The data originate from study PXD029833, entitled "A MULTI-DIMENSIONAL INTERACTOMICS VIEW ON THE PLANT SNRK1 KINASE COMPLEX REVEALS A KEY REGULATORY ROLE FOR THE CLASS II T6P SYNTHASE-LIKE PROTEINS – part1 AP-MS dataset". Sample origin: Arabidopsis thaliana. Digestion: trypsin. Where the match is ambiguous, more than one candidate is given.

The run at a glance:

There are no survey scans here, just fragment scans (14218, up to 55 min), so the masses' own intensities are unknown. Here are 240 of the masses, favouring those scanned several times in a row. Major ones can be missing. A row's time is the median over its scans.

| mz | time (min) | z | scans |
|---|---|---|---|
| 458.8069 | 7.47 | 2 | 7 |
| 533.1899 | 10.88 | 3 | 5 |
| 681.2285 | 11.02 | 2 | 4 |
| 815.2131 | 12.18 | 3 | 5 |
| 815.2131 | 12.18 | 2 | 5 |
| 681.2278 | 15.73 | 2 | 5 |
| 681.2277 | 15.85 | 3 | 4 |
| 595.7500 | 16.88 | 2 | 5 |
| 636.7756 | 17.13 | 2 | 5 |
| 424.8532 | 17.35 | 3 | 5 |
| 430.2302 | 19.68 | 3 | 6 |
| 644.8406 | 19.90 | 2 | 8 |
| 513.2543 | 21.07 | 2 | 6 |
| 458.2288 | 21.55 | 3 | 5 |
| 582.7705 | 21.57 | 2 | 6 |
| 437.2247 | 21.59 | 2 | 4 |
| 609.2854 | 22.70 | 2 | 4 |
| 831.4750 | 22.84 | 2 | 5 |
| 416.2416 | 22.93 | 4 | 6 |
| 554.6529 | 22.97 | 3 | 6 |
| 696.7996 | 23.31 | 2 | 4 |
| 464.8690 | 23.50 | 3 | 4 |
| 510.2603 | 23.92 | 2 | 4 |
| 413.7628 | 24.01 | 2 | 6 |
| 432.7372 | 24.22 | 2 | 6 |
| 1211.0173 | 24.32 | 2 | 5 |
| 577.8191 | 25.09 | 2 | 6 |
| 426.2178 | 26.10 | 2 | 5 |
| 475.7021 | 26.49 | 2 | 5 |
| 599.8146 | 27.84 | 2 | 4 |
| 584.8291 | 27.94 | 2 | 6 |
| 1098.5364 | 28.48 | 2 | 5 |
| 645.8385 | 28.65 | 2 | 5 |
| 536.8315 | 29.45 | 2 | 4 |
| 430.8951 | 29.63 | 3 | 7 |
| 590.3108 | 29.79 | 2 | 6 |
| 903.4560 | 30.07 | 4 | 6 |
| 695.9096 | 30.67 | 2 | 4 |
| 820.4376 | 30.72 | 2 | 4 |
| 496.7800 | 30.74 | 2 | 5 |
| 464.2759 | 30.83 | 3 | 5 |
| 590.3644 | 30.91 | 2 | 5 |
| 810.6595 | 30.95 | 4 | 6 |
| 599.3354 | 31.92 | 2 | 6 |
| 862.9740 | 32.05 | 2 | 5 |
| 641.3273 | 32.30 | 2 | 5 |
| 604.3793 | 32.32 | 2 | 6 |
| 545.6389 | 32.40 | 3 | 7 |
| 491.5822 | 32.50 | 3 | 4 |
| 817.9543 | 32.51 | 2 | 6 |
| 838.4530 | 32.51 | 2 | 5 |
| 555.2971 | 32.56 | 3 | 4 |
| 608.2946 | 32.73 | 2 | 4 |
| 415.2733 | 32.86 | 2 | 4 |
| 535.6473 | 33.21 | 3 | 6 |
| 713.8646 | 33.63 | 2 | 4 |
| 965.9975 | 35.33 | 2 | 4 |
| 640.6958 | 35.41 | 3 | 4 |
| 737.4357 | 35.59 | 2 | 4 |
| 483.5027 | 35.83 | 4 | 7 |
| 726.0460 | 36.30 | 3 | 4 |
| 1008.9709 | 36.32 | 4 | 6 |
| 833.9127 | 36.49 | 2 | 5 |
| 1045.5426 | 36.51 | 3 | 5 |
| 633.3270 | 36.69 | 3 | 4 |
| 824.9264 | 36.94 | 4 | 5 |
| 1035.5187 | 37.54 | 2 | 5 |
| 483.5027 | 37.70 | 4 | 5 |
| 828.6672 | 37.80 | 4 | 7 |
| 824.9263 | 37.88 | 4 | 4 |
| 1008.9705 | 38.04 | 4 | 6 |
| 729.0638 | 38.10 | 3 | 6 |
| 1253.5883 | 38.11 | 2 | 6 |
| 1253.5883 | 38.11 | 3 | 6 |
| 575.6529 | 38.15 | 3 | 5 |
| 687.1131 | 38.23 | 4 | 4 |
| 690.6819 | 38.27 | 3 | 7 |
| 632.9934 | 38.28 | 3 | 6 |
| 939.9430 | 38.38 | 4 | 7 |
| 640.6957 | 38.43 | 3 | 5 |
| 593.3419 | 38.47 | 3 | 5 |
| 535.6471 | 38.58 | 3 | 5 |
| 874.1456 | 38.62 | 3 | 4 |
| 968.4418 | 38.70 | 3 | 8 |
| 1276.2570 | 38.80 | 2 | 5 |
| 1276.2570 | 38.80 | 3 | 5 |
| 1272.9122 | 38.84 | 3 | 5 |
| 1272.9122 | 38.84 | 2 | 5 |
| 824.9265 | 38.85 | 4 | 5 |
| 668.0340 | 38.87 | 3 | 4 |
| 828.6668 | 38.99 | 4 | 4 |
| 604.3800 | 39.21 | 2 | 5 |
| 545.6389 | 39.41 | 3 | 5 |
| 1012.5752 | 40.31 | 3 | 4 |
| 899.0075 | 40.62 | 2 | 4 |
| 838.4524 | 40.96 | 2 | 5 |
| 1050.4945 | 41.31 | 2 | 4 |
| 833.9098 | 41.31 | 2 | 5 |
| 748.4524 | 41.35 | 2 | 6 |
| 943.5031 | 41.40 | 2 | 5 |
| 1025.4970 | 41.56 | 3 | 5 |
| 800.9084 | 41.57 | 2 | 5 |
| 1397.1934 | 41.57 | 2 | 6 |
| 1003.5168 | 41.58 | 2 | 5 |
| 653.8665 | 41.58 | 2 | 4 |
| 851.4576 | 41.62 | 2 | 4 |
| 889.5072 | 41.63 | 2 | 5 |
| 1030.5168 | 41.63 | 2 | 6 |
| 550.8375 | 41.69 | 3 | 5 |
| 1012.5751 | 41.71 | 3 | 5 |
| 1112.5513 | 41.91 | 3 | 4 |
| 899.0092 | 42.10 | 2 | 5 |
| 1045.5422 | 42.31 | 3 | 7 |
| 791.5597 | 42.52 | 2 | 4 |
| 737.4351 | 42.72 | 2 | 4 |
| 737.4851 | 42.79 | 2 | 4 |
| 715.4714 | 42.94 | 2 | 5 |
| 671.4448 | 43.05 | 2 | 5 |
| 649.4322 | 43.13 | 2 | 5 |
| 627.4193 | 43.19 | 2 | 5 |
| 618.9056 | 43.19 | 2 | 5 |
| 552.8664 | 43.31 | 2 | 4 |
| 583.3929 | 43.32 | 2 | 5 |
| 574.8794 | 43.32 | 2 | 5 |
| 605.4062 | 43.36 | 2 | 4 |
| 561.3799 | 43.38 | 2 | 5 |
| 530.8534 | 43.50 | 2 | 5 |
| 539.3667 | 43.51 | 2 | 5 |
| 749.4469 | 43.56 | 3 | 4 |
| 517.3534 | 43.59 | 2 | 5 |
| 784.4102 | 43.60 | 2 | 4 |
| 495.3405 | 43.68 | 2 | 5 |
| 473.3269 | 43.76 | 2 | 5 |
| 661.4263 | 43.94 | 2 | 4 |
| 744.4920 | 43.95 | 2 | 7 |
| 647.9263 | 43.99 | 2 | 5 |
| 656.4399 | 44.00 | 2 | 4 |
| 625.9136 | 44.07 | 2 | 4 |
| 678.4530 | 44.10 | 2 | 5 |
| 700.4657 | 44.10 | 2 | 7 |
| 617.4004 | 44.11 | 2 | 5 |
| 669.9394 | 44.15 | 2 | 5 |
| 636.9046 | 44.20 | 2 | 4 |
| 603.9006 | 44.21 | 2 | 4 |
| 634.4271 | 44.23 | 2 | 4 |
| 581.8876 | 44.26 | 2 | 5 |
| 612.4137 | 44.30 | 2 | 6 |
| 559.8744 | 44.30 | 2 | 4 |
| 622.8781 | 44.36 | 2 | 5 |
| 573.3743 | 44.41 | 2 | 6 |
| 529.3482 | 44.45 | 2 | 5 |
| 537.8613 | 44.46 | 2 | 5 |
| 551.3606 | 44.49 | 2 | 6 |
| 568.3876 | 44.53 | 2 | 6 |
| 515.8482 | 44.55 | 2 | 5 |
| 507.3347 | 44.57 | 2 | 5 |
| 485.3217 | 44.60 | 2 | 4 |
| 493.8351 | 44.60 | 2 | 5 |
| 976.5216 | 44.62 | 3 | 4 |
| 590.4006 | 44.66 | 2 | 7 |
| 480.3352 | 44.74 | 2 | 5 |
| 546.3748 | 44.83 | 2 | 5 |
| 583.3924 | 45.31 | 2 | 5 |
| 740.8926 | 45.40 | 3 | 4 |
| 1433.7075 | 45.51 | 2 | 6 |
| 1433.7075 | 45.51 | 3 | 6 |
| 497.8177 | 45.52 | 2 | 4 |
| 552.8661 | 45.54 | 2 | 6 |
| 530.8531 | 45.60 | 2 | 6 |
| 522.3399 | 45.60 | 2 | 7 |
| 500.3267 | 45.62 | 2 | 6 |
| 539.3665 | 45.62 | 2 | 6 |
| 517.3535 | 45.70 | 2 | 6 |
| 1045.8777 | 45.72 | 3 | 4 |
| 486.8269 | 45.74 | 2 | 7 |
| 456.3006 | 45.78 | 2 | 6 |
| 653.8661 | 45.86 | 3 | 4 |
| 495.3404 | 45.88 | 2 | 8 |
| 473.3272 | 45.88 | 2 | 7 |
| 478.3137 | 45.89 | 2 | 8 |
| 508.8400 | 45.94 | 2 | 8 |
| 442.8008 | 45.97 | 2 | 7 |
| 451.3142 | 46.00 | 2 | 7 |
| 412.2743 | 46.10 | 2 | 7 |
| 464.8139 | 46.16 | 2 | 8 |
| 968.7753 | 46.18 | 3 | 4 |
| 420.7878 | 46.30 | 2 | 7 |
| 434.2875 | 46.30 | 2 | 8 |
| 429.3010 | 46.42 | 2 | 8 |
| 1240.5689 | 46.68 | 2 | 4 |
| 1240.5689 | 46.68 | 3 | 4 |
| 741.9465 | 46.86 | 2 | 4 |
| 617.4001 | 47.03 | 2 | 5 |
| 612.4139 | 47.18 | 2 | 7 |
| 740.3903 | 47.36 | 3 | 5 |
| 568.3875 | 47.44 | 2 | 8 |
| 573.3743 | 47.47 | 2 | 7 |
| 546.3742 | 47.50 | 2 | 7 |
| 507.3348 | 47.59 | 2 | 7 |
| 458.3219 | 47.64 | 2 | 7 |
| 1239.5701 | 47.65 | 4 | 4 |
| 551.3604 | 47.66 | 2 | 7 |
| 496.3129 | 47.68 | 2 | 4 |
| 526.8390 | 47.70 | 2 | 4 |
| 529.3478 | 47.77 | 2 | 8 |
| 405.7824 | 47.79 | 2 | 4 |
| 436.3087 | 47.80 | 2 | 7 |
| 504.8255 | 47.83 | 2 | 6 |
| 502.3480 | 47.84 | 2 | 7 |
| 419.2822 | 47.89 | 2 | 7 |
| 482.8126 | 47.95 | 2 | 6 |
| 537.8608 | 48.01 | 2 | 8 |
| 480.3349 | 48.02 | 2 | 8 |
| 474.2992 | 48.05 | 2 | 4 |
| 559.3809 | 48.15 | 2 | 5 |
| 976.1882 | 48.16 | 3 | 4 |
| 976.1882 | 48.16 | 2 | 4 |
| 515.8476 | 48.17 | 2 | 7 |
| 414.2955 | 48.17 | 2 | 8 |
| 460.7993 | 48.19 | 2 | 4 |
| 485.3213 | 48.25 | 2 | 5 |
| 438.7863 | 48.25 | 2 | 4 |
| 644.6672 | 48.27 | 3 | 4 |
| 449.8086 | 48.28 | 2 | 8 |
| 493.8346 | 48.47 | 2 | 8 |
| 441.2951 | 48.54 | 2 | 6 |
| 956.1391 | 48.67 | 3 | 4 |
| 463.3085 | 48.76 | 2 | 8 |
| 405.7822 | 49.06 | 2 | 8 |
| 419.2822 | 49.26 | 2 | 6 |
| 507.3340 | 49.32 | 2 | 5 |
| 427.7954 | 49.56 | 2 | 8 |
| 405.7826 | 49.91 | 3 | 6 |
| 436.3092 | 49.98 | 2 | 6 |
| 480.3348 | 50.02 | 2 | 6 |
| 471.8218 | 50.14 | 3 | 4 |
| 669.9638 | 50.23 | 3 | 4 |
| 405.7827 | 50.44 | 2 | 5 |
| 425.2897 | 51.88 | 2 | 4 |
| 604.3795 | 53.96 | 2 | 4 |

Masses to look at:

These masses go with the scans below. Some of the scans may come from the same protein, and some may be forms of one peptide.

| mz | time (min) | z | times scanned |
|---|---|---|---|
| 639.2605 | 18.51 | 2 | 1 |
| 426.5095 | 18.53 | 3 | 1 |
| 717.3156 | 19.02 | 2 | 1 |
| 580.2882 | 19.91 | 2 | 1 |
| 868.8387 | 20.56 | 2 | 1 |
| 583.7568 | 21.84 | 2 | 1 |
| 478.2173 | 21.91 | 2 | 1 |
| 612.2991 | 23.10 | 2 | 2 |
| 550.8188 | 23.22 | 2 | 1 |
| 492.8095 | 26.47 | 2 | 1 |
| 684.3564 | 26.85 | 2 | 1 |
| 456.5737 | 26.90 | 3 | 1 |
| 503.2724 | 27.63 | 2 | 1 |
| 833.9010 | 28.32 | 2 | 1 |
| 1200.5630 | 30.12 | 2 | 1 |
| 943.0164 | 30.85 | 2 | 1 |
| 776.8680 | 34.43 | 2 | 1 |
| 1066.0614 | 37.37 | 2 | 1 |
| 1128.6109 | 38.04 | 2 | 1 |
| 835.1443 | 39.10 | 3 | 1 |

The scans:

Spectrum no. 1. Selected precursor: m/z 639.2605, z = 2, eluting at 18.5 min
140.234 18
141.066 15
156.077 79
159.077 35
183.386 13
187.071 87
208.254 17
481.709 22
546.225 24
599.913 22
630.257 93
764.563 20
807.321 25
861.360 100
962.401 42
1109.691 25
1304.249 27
Possible sequences: {"GEETGDGTHTHH": "high, 90%"}
From: NADH dehydrogenase [ubiquinone] iron-sulfur protein 5-B (At3g62790, Q9LZI6)
Ions assigned: 156.077 (y1), 159.077 (a2), 187.071 (b2), 481.709 (y9++), 546.225 (y10++), 630.257 (prec-H2O++), 861.360 (y8), 962.401 (y9)

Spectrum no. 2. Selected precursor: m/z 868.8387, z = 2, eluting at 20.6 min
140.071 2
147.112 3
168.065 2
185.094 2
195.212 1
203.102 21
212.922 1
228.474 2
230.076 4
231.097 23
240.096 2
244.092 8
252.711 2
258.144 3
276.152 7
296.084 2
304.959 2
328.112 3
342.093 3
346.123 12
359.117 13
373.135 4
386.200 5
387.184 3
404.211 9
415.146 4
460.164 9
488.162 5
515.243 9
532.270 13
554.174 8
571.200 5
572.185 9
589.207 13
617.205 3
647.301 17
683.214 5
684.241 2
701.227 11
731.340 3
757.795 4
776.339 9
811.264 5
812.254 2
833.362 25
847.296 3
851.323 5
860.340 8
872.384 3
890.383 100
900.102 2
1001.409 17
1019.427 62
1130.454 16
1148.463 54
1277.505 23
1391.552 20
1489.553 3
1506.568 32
Possible sequences: {"TEDNEEEGGEDQQEK": "very high, 99%"}
From: WRKY transcription factor 23 (WRKY23, O22900)
Ions assigned: 147.112 (y1), 203.102 (a2), 230.076 (internal DN), 231.097 (b2), 244.092 (internal NE), 258.144 (y2-H2O), 276.152 (y2), 328.112 (b3-H2O), 346.123 (b3), 359.117 (internal EDN), 373.135 (internal NEE), 386.200 (y3-H2O), 387.184 (y3-NH3), 404.211 (y3), 460.164 (b4), 488.162 (internal EDNE), 515.243 (y4-NH3), 532.270 (y4), 571.200 (b5-H2O), 572.185 (b5-NH3), 589.207 (b5), 647.301 (y5), 701.227 (b6-NH3), 776.339 (y6), 833.362 (y7), 847.296 (b7), 890.383 (y8), 1001.409 (y9-H2O), 1019.427 (y9), 1130.454 (y10-H2O), 1148.463 (y10), 1277.505 (y11), 1391.552 (y12), 1489.553 (y13-NH3), 1506.568 (y13)

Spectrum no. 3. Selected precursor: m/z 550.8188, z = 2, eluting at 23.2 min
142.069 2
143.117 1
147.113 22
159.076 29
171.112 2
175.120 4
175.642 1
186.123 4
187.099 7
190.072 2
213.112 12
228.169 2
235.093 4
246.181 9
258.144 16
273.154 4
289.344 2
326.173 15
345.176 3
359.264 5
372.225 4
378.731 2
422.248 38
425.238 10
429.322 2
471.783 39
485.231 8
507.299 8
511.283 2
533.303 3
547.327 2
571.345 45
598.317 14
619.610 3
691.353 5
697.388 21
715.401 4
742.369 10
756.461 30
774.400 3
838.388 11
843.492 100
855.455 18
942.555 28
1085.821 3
Possible sequences: {"SAVSGKPDIVK": "very high, 99%"}
From: Ribosomal protein L1p/L10e family (C24_LOCUS10609, A0A5S9X6F2)
Ions assigned: 143.117 (internal AV-CO), 147.113 (y1), 159.076 (b2), 171.112 (internal AV), 186.123 (internal GK), 228.169 (y2-H2O), 246.181 (y2), 258.144 (b3), 273.154 (internal SGK), 345.176 (b4), 359.264 (y3), 372.225 (internal VSGK), 378.731 (y7++), 422.248 (y8++), 425.238 (internal PDIV), 471.783 (y9++), 507.299 (y10++), 571.345 (y5), 742.369 (b8), 756.461 (y7), 843.492 (y8), 855.455 (b9), 942.555 (y9)

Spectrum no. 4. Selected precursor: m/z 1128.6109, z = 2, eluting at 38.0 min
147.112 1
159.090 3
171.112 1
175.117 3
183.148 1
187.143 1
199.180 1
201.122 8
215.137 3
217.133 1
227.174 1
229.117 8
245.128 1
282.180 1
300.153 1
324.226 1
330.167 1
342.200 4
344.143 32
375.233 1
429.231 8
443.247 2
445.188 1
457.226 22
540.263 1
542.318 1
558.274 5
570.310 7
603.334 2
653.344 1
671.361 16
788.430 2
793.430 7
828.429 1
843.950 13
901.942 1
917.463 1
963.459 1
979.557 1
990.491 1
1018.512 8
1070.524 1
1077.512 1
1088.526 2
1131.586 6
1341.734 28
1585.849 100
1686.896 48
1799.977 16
Possible sequences: {"DIDIITPFPLLTENAVESLR": "very high, 99%"}
From: DEAD-box ATP-dependent RNA helicase 16 (RH16, Q9SW44)
Ions assigned: 171.112 (internal AV), 175.117 (y1), 187.143 (internal IT-CO), 199.180 (internal II-CO), 201.122 (a2), 215.137 (internal IT), 217.133 (internal PF-CO), 227.174 (internal II), 229.117 (b2), 245.128 (internal PF), 300.153 (internal AVE), 324.226 (internal PLL), 342.200 (internal IDI), 344.143 (b3), 375.233 (y3), 429.231 (a4), 443.247 (internal DIIT), 457.226 (b4), 542.318 (a5), 570.310 (b5), 653.344 (b6-H2O), 671.361 (b6), 793.430 (y14++), 843.950 (y15++), 917.463 (y8), 1018.512 (y9), 1131.586 (y10), 1341.734 (y12), 1585.849 (y14), 1686.896 (y15), 1799.977 (y16)

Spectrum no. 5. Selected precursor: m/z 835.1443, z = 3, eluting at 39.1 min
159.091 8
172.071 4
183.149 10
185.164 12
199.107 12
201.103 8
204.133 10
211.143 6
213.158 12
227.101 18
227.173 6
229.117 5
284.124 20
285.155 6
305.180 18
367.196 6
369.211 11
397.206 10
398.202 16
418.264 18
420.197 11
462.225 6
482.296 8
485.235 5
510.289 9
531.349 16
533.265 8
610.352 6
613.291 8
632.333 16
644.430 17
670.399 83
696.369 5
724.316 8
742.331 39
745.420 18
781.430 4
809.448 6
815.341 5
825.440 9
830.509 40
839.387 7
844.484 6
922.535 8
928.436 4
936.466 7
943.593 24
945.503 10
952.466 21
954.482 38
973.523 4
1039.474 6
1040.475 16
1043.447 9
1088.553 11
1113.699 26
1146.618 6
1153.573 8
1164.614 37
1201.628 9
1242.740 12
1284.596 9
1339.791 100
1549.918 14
Possible sequences: {"VLPTAQSGAEPLPEGLLWLLLTGK": "very high, 99%"}
From: Citrate synthase 4, mitochondrial (CSY4, P20115)
Ions assigned: 159.091 (Imm-W), 183.149 (internal LP-CO), 185.164 (a2), 199.107 (internal PT), 204.133 (y2), 211.143 (internal LP), 213.158 (b2), 227.101 (internal EP), 227.173 (internal LL), 284.124 (internal PEG), 305.180 (y3), 397.206 (internal LPEG), 398.202 (internal PTAQ), 418.264 (y4), 482.296 (b5), 485.235 (internal PTAQS), 510.289 (internal PEGLL), 531.349 (y5), 610.352 (b6), 644.430 (y6), 670.399 (y12++), 696.369 (internal PEGLLW), 825.440 (b9), 830.509 (y7), 936.466 (b10-H2O), 943.593 (y8), 954.482 (b10), 1113.699 (y10), 1146.618 (b12-H2O), 1164.614 (b12), 1242.740 (y11), 1339.791 (y12), 1549.918 (y14)

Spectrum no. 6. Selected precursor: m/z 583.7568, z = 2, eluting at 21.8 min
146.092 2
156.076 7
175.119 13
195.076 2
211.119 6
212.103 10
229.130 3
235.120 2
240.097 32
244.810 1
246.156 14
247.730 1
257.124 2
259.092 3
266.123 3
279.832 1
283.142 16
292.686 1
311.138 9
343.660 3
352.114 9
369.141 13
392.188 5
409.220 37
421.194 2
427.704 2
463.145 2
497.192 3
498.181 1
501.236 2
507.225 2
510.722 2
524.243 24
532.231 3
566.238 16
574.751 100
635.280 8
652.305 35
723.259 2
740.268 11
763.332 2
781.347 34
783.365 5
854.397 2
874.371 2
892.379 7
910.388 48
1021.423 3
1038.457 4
Possible sequences: {"QQEEQDYAR": "very high, 99%"}
From: Ethylene-responsive transcription factor ERF114 (ERF114, Q9FH54)
Ions assigned: 175.119 (y1), 229.130 (a2), 240.097 (b2-NH3), 246.156 (y2), 257.124 (b2), 259.092 (internal EE), 369.141 (b3-NH3), 392.188 (y3-NH3), 409.220 (y3), 498.181 (b4-NH3), 510.722 (y8-H2O++), 524.243 (y4), 574.751 (prec-H2O++), 635.280 (y5-NH3), 652.305 (y5), 763.332 (y6-H2O), 781.347 (y6), 892.379 (y7-H2O), 910.388 (y7), 1021.423 (y8-NH3), 1038.457 (y8)

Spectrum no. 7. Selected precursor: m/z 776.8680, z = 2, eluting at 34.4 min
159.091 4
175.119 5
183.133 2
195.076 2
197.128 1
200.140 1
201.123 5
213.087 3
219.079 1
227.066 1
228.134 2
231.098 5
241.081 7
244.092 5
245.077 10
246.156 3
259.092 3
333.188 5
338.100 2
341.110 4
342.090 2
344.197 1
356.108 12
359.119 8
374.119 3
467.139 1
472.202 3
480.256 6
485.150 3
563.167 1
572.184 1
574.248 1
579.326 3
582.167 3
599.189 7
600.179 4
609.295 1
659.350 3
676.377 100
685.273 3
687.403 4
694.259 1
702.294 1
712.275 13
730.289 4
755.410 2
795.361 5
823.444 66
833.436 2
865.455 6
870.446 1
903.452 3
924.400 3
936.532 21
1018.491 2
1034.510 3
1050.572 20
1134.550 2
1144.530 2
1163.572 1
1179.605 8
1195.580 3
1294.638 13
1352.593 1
Possible sequences: {"EEDENLFPVFSAR": "very high, 99%"}
From: Ethylene-responsive transcription factor ERF114 (ERF114, Q9FH54)
Ions assigned: 175.119 (y1), 197.128 (internal PV), 200.140 (internal NL-CO), 227.066 (internal ED-H2O), 228.134 (internal NL), 231.098 (a2), 241.081 (b2-H2O), 244.092 (internal EN), 245.077 (internal ED), 246.156 (y2), 259.092 (b2), 333.188 (y3), 341.110 (internal DEN-H2O), 344.197 (internal FPV), 356.108 (b3-H2O), 359.119 (internal DEN), 374.119 (b3), 472.202 (internal DENL), 480.256 (y4), 485.150 (b4-H2O), 579.326 (y5), 599.189 (b5-H2O), 600.179 (b5-NH3), 659.350 (y6-NH3), 676.377 (y6), 702.294 (a6), 712.275 (b6-H2O), 730.289 (b6), 823.444 (y7), 936.532 (y8), 1050.572 (y9), 1179.605 (y10), 1294.638 (y11)

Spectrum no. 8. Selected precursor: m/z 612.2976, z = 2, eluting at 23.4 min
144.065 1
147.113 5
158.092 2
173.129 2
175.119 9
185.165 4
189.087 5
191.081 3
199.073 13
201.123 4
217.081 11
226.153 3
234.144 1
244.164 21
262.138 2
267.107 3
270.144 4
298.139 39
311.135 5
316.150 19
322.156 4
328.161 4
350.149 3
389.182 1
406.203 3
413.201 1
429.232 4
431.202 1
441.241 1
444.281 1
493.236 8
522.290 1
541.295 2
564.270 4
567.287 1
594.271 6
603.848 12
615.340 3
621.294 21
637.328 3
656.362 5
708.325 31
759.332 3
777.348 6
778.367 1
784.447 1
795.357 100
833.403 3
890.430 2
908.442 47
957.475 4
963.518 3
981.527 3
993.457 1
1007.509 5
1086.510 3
Possible sequences: {"DTVISSGASSSGR": "very high, 99%"}
From: hypothetical protein (At5g18540, A0A178ULJ7)
Ions assigned: 158.092 (y1-NH3), 173.129 (internal TV-CO), 175.119 (y1), 189.087 (a2), 199.073 (b2-H2O), 201.123 (internal TV), 217.081 (b2), 298.139 (b3-H2O), 316.150 (b3), 406.203 (y4), 429.232 (b4), 493.236 (y5), 564.270 (y6), 621.294 (y7), 708.325 (y8), 777.348 (y9-H2O), 795.357 (y9), 890.430 (y10-H2O), 908.442 (y10), 1007.509 (y11)

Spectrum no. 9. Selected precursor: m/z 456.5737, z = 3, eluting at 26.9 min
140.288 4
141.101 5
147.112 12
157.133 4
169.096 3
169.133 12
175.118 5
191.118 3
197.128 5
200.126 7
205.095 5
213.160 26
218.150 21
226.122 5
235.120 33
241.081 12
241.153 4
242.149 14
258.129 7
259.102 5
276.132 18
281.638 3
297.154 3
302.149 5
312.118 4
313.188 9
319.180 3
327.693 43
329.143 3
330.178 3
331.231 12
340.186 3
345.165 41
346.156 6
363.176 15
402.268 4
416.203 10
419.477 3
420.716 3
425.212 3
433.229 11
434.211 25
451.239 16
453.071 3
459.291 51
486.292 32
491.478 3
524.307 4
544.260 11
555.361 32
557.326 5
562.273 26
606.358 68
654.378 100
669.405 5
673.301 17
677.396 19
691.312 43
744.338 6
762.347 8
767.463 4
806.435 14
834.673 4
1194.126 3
Possible sequences: {"HPQAQEAFGALAK": "very high, 99%"}
From: Chaperone DnaJ-domain superfamily protein (At5g22080, Q9C580)
Ions assigned: 147.112 (y1), 205.095 (internal FG), 218.150 (y2), 235.120 (b2), 242.149 (internal GAL), 276.132 (internal AFG), 281.638 (b5++), 297.154 (internal PQA), 313.188 (internal GALA), 329.143 (internal AQE), 331.231 (y3), 345.165 (b3-H2O), 346.156 (b6++), 363.176 (b3), 402.268 (y4), 416.203 (b4-H2O), 425.212 (internal PQAQ), 434.211 (b4), 459.291 (y5), 544.260 (b5-H2O), 562.273 (b5), 606.358 (y6), 673.301 (b6-H2O), 677.396 (y7), 691.312 (b6), 744.338 (b7-H2O), 762.347 (b7), 806.435 (y8)

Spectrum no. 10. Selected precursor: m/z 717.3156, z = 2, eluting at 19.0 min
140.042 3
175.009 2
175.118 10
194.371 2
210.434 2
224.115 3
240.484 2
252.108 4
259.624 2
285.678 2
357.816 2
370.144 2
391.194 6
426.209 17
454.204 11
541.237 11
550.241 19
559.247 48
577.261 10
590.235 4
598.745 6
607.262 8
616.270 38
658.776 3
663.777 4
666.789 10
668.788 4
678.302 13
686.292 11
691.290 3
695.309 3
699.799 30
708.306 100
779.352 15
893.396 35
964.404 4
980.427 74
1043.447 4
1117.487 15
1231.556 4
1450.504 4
Possible sequences: {"TTNHSNTTGESER": "very high, 99%"}
From: Calcium-binding site protein (At2g41730, O22947)
Ions assigned: 175.118 (y1), 224.115 (internal NH-CO), 252.108 (internal NH), 391.194 (y3), 426.209 (a4), 454.204 (b4), 541.237 (b5), 550.241 (y10-H2O++), 559.247 (y10++), 577.261 (y5), 607.262 (y11-H2O++), 616.270 (y11++), 666.789 (y12++), 678.302 (y6), 708.306 (prec-H2O++), 779.352 (y7), 893.396 (y8), 980.427 (y9), 1043.447 (b10), 1117.487 (y10)

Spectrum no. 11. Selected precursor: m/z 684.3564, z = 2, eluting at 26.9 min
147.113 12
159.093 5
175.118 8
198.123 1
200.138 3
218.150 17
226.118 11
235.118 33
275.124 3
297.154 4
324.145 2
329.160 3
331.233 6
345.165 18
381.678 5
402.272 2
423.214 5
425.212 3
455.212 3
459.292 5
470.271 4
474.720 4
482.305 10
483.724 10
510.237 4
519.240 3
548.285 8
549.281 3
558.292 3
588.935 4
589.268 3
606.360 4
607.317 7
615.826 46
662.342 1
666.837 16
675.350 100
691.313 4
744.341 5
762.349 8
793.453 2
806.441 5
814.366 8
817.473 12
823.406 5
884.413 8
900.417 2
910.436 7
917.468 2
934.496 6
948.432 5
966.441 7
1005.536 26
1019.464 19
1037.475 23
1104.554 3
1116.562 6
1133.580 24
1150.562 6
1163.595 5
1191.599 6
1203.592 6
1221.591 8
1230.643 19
The same neutral mass as scan 9, at another charge and at about the same time. Recurring here: that scan's b7, y1, y2, y3, y4, y5, y6 and y8.
Possible sequences: {"HPQAQEAFGALAK": "very high, 99%"}
From: Chaperone DnaJ-domain superfamily protein (At5g22080, Q9C580)
Ions assigned: 147.113 (y1), 198.123 (internal PQ-CO), 200.138 (y2-H2O), 218.150 (y2), 226.118 (internal PQ), 235.118 (b2), 297.154 (internal PQA), 331.233 (y3), 345.165 (b3-H2O), 381.678 (b7++), 402.272 (y4), 425.212 (internal PQAQ), 455.212 (b8++), 459.292 (y5), 474.720 (b9-H2O++), 483.724 (b9++), 510.237 (b10-H2O++), 519.240 (b10++), 558.292 (y11-H2O++), 606.360 (y6), 607.317 (y12-NH3++), 615.826 (y12++), 675.350 (prec-H2O++), 691.313 (b6), 744.341 (b7-H2O), 762.349 (b7), 806.441 (y8), 917.468 (y9-NH3), 934.496 (y9), 948.432 (b9-H2O), 966.441 (b9), 1005.536 (y10), 1019.464 (b10-H2O), 1037.475 (b10), 1116.562 (y11-NH3), 1150.562 (b11), 1203.592 (b12-H2O), 1221.591 (b12), 1230.643 (y12)

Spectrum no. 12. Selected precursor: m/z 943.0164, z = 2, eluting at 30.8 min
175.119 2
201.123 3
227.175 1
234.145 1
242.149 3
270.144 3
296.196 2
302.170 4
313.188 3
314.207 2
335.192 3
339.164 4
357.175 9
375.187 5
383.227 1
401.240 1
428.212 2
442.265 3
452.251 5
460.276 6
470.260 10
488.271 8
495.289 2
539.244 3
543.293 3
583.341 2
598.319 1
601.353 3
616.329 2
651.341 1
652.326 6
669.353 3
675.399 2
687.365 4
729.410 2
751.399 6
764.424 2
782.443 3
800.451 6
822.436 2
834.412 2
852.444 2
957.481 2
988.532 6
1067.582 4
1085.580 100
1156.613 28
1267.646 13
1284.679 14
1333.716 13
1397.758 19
Possible sequences: {"LSSSIIQAPPSEQLVTSK": "very high, 99%"}
From: WRKY transcription factor 23 (WRKY23, O22900)
Ions assigned: 201.123 (b2), 227.175 (internal II), 234.145 (y2), 242.149 (internal IQ), 270.144 (b3-H2O), 296.196 (internal SII-H2O), 313.188 (internal IQA), 314.207 (internal SII), 335.192 (y3), 357.175 (b4-H2O), 375.187 (b4), 401.240 (internal SSII), 442.265 (internal SIIQ), 460.276 (a5), 470.260 (b5-H2O), 488.271 (b5), 539.244 (internal PPSEQ), 543.293 (y10++), 583.341 (b6-H2O), 601.353 (b6), 652.326 (internal PPSEQL), 675.399 (y6), 729.410 (b7), 782.443 (b8-H2O), 800.451 (b8), 988.532 (y9), 1067.582 (y10-H2O), 1085.580 (y10), 1156.613 (y11), 1267.646 (y12-NH3), 1284.679 (y12), 1397.758 (y13)

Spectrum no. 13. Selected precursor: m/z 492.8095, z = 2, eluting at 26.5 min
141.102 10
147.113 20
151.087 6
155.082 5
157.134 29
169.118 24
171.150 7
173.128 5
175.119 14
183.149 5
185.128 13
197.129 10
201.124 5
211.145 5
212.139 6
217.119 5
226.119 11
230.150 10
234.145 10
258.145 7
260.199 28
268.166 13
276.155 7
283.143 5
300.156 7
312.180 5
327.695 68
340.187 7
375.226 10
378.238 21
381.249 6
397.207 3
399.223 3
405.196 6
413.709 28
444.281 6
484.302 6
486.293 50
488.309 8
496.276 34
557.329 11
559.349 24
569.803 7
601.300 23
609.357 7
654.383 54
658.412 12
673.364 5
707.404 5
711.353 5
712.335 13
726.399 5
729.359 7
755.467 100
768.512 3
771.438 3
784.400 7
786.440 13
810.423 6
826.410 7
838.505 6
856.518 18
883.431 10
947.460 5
Possible sequences: {"KTPVAIDLK": "very high, 99%"}
From: Ribosomal protein L1p/L10e family (C24_LOCUS10609, A0A5S9X6F2)
Ions assigned: 147.113 (y1), 212.139 (b2-H2O), 230.150 (b2), 260.199 (y2), 268.166 (internal PVA), 300.156 (internal AID), 375.226 (y3), 378.238 (y7++), 381.249 (internal PVAI), 399.223 (internal VAID), 484.302 (prec-NH3++), 488.309 (y4), 496.276 (internal PVAID), 559.349 (y5), 609.357 (internal PVAIDL), 658.412 (y6), 707.404 (b7-H2O), 755.467 (y7), 838.505 (b8), 856.518 (y8)

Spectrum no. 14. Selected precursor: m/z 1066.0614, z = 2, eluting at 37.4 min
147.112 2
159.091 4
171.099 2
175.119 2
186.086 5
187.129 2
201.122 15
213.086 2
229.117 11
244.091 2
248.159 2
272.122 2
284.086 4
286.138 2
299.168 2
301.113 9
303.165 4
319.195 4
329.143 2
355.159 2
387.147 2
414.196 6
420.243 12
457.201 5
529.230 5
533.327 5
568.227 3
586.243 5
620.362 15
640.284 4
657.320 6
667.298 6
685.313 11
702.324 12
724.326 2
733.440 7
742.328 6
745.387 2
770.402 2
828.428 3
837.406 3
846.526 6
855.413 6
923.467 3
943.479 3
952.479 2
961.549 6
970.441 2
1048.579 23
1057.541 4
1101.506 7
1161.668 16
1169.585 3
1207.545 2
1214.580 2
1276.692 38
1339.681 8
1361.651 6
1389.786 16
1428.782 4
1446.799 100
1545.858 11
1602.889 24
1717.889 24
Possible sequences: {"DIGQDGVGLDLSDILSLTATK": "very high, 99%"}
From: Transducin/WD40 repeat-like superfamily protein (TWD40-2, F4KIH8)
Ions assigned: 147.112 (y1), 186.086 (internal GQ), 201.122 (a2), 229.117 (b2), 244.091 (internal QD), 248.159 (y2), 272.122 (internal DGV), 286.138 (b3), 299.168 (internal IGQ), 301.113 (internal GQD), 319.195 (y3), 329.143 (internal DGVG), 414.196 (b4), 420.243 (y4), 529.230 (b5), 533.327 (y5), 568.227 (b6-H2O), 586.243 (b6), 620.362 (y6), 657.320 (a7), 667.298 (b7-H2O), 685.313 (b7), 724.326 (b8-H2O), 733.440 (y7), 742.328 (b8), 837.406 (b9-H2O), 846.526 (y8), 855.413 (b9), 943.479 (y19-NH3++), 961.549 (y9), 970.441 (b10), 1048.579 (y10), 1057.541 (prec-NH3++), 1161.668 (y11), 1276.692 (y12), 1389.786 (y13), 1428.782 (y14-H2O), 1446.799 (y14), 1545.858 (y15), 1602.889 (y16), 1717.889 (y17)

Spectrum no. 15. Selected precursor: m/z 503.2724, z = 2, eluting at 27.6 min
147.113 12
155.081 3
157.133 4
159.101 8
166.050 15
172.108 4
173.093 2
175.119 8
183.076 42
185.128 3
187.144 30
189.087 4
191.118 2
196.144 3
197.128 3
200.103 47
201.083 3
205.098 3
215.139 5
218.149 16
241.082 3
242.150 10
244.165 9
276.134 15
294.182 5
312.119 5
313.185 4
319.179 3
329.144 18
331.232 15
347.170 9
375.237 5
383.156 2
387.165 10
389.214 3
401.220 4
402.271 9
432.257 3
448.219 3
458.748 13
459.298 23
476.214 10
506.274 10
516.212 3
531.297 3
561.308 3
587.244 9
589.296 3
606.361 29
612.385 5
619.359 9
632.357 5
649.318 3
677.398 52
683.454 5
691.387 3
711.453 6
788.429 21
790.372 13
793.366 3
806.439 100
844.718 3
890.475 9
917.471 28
Compared with scan 11, this peptide measures about 362.17 Da lighter. Recurring here: scan 11's y1, y2, y3, y4, y5, y6 and y8. Moved by the same mass: that scan's b6 to 329.144 (b3 here).
Possible sequences: {"AQEAFGALAK": "very high, 99%"}
From: Chaperone DnaJ-domain superfamily protein (At5g22080, Q9C580)
Ions assigned: 147.113 (y1), 157.133 (internal AL-CO), 172.108 (a2), 183.076 (b2-NH3), 185.128 (internal AL), 200.103 (b2), 205.098 (internal FG), 218.149 (y2), 242.150 (internal GAL), 276.134 (internal AFG), 312.119 (b3-NH3), 313.185 (internal GALA), 329.144 (b3), 331.232 (y3), 347.170 (internal AFGA), 383.156 (b4-NH3), 402.271 (y4), 458.748 (y9-H2O++), 459.298 (y5), 476.214 (internal QEAF), 587.244 (b6-NH3), 606.361 (y6), 677.398 (y7), 788.429 (y8-H2O), 806.439 (y8), 917.471 (y9-NH3)

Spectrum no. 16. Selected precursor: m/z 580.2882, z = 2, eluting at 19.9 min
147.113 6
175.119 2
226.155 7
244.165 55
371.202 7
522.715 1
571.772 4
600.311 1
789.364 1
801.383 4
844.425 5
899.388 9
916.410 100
Possible sequences: {"RVDASASNDPK": "very high, 99%"}
From: DEAD-box ATP-dependent RNA helicase 18 (RH18, Q9FLB0)
Ions assigned: 147.113 (y1), 226.155 (y2-H2O), 244.165 (y2), 371.202 (b3), 571.772 (prec-NH3++), 600.311 (b6), 789.364 (y8), 801.383 (b8), 899.388 (b9-NH3), 916.410 (b9)

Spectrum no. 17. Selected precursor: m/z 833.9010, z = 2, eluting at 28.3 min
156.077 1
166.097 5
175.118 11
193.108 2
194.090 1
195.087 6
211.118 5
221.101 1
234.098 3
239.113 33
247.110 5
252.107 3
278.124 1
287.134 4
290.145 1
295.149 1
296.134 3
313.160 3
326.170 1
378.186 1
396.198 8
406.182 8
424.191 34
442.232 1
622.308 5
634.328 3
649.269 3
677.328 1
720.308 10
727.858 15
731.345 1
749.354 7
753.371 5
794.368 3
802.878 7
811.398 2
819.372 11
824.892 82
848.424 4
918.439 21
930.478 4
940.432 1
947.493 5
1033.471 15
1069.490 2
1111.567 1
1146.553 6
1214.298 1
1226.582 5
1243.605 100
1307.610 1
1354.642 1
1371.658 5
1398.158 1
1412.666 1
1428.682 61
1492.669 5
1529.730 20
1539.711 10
Possible sequences: {"HTGQPLDVVANNMDR": "very high, 99%"}
From: ATP-dependent Clp protease proteolytic subunit 2, mitochondrial (CLPP2, Q9FN42)
Ions assigned: 175.118 (y1), 211.118 (a2), 221.101 (b2-H2O), 239.113 (b2), 278.124 (b3-H2O), 287.134 (internal TGQ), 290.145 (y2), 296.134 (b3), 326.170 (internal PLD), 396.198 (a4), 406.182 (b4-H2O), 424.191 (b4), 622.308 (y11++), 634.328 (b6), 649.269 (y5), 677.328 (y12-H2O++), 720.308 (y6), 731.345 (b7-H2O), 749.354 (b7), 819.372 (y7), 824.892 (prec-H2O++), 848.424 (b8), 918.439 (y8), 947.493 (b9), 1033.471 (y9), 1146.553 (y10), 1226.582 (y11-NH3), 1243.605 (y11), 1354.642 (y12-NH3), 1371.658 (y12), 1428.682 (y13), 1492.669 (b14), 1529.730 (y14)

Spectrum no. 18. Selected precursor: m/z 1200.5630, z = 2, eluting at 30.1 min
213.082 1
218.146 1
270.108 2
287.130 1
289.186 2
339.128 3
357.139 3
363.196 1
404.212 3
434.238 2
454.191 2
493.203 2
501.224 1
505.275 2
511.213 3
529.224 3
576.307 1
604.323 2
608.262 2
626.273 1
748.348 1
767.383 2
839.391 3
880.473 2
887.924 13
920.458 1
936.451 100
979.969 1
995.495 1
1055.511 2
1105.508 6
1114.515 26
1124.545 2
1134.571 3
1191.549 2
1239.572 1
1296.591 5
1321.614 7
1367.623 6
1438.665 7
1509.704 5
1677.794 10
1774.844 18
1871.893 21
Possible sequences: {"TAPDGSPPPAAAAGDEDIYSIDAAK": "very high, 99%"}
From: hypothetical protein (AT9943_LOCUS7684, A0A7G2E904)
Ions assigned: 218.146 (y2), 270.108 (internal PDG), 289.186 (y3), 357.139 (internal PDGS), 404.212 (y4), 434.238 (internal PPPAA), 454.191 (internal PDGSP), 501.224 (a6), 505.275 (internal PPPAAA), 511.213 (b6-H2O), 529.224 (b6), 604.323 (y6), 608.262 (b7-H2O), 626.273 (b7), 767.383 (y7), 839.391 (y17++), 880.473 (y8), 887.924 (y18++), 936.451 (y19++), 979.969 (y20++), 995.495 (y9), 1105.508 (y23-H2O++), 1114.515 (y23++), 1124.545 (y10), 1191.549 (prec-H2O++), 1239.572 (y11), 1296.591 (y12), 1367.623 (y13), 1438.665 (y14), 1509.704 (y15), 1677.794 (y17), 1774.844 (y18), 1871.893 (y19)

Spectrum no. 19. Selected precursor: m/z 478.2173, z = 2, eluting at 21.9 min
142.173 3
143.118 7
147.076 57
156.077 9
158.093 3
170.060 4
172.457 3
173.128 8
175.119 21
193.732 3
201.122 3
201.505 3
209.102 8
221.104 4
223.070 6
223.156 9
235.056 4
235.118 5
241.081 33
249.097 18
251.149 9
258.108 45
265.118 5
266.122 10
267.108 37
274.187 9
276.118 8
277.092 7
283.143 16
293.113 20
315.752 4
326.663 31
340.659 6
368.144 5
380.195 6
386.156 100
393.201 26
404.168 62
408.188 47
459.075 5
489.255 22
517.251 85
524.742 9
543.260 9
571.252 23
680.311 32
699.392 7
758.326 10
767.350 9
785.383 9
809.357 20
Possible sequences: {"HEHIYEQ": "high, 95%"}
From: Chaperone DnaJ-domain superfamily protein (At5g22080, Q9C580)
Ions assigned: 147.076 (y1), 223.156 (internal HI-CO), 249.097 (b2-H2O), 251.149 (internal HI), 258.108 (y2-H2O), 265.118 (internal YE-CO), 267.108 (b2), 276.118 (y2), 293.113 (internal YE), 340.659 (b5++), 380.195 (internal EHI), 386.156 (b3-H2O), 404.168 (b3), 489.255 (a4), 517.251 (b4), 680.311 (b5), 809.357 (b6)

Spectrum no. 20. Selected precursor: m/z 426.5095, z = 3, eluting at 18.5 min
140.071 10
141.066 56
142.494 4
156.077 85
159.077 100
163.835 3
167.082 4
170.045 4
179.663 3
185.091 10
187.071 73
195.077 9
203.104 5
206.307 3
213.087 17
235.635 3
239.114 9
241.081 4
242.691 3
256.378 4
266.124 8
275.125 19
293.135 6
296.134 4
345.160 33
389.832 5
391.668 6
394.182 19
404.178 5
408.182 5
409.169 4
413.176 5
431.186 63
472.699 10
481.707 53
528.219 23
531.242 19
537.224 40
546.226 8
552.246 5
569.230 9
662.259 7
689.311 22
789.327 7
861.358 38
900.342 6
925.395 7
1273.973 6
The same neutral mass as scan 1, in a different charge state and at about the same time. The peaks in common include scan 1's b2, y1, y8, y9++ and y10++.
Possible sequences: {"GEETGDGTHTHH": "very high, 99%"}
From: NADH dehydrogenase [ubiquinone] iron-sulfur protein 5-B (At3g62790, Q9LZI6)
Ions assigned: 156.077 (y1), 159.077 (a2), 187.071 (b2), 239.114 (internal TH), 266.124 (y4++), 275.125 (y2-H2O), 293.135 (y2), 296.134 (internal GTH), 345.160 (y6++), 394.182 (y3), 431.186 (y8++), 472.699 (y9-H2O++), 481.707 (y9++), 531.242 (y4), 537.224 (y10-H2O++), 546.226 (y10++), 689.311 (y6), 861.358 (y8)

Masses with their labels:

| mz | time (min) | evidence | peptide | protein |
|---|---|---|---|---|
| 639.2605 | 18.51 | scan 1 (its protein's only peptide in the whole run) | GEETGDGTHTHH | At3g62790 (rests on one peptide) |
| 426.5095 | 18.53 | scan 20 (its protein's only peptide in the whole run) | GEETGDGTHTHH | At3g62790 (rests on one peptide) |
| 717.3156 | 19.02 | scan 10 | TTNHSNTTGESER | Calcium-binding site protein (O22947) |
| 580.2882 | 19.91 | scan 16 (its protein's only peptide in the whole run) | RVDASASNDPK | RH18 (rests on one peptide) |
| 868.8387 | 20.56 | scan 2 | TEDNEEEGGEDQQEK | WRKY23 |
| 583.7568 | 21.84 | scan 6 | QQEEQDYAR | ERF114 |
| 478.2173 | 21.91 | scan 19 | HEHIYEQ | Chaperone DnaJ-domain superfamily protein (Q9C580) |
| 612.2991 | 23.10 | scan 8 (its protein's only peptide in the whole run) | DTVISSGASSSGR | hypothetical protein (A0A178ULJ7) (rests on one peptide) |
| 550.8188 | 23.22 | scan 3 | SAVSGKPDIVK | Ribosomal protein L1p/L10e family (A0A5S9X6F2) |
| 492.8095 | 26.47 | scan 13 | KTPVAIDLK | Ribosomal protein L1p/L10e family (A0A5S9X6F2) |
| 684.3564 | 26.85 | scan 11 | HPQAQEAFGALAK | Chaperone DnaJ-domain superfamily protein (Q9C580) |
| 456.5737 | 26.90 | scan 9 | HPQAQEAFGALAK | Chaperone DnaJ-domain superfamily protein (Q9C580) |
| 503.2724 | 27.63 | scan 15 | AQEAFGALAK | Chaperone DnaJ-domain superfamily protein (Q9C580) |
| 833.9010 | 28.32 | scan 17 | HTGQPLDVVANNMDR | CLPP2 |
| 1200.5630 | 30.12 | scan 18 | TAPDGSPPPAAAAGDEDIYSIDAAK | hypothetical protein (A0A7G2E904) |
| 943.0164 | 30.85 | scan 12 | LSSSIIQAPPSEQLVTSK | WRKY23 |
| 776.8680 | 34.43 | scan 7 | EEDENLFPVFSAR | ERF114 |
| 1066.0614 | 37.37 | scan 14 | DIGQDGVGLDLSDILSLTATK | TWD40-2 |
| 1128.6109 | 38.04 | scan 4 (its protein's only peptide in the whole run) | DIDIITPFPLLTENAVESLR | RH16 (rests on one peptide) |
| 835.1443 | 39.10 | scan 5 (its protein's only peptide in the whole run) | VLPTAQSGAEPLPEGLLWLLLTGK | CSY4 (rests on one peptide) |

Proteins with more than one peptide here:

- Scans 2 and 12: 2 peptides of WRKY transcription factor 23 (WRKY23, O22900). These scans cover residues 72-89 and 126-140 of its 337 residues.
- Scans 3 and 13: 2 peptides of Ribosomal protein L1p/L10e family (C24_LOCUS10609, A0A5S9X6F2). These scans cover residues 154-162 and 334-344 of its 372 residues.
- Scans 6 and 7: 2 peptides of Ethylene-responsive transcription factor ERF114 (ERF114, Q9FH54). These scans cover residues 16-28 and 225-233 of its 248 residues.
- Scans 9, 11, 15 and 19: 3 peptides of Chaperone DnaJ-domain superfamily protein (At5g22080, Q9C580). These scans cover residues 72-84 and 134-140 of its 246 residues.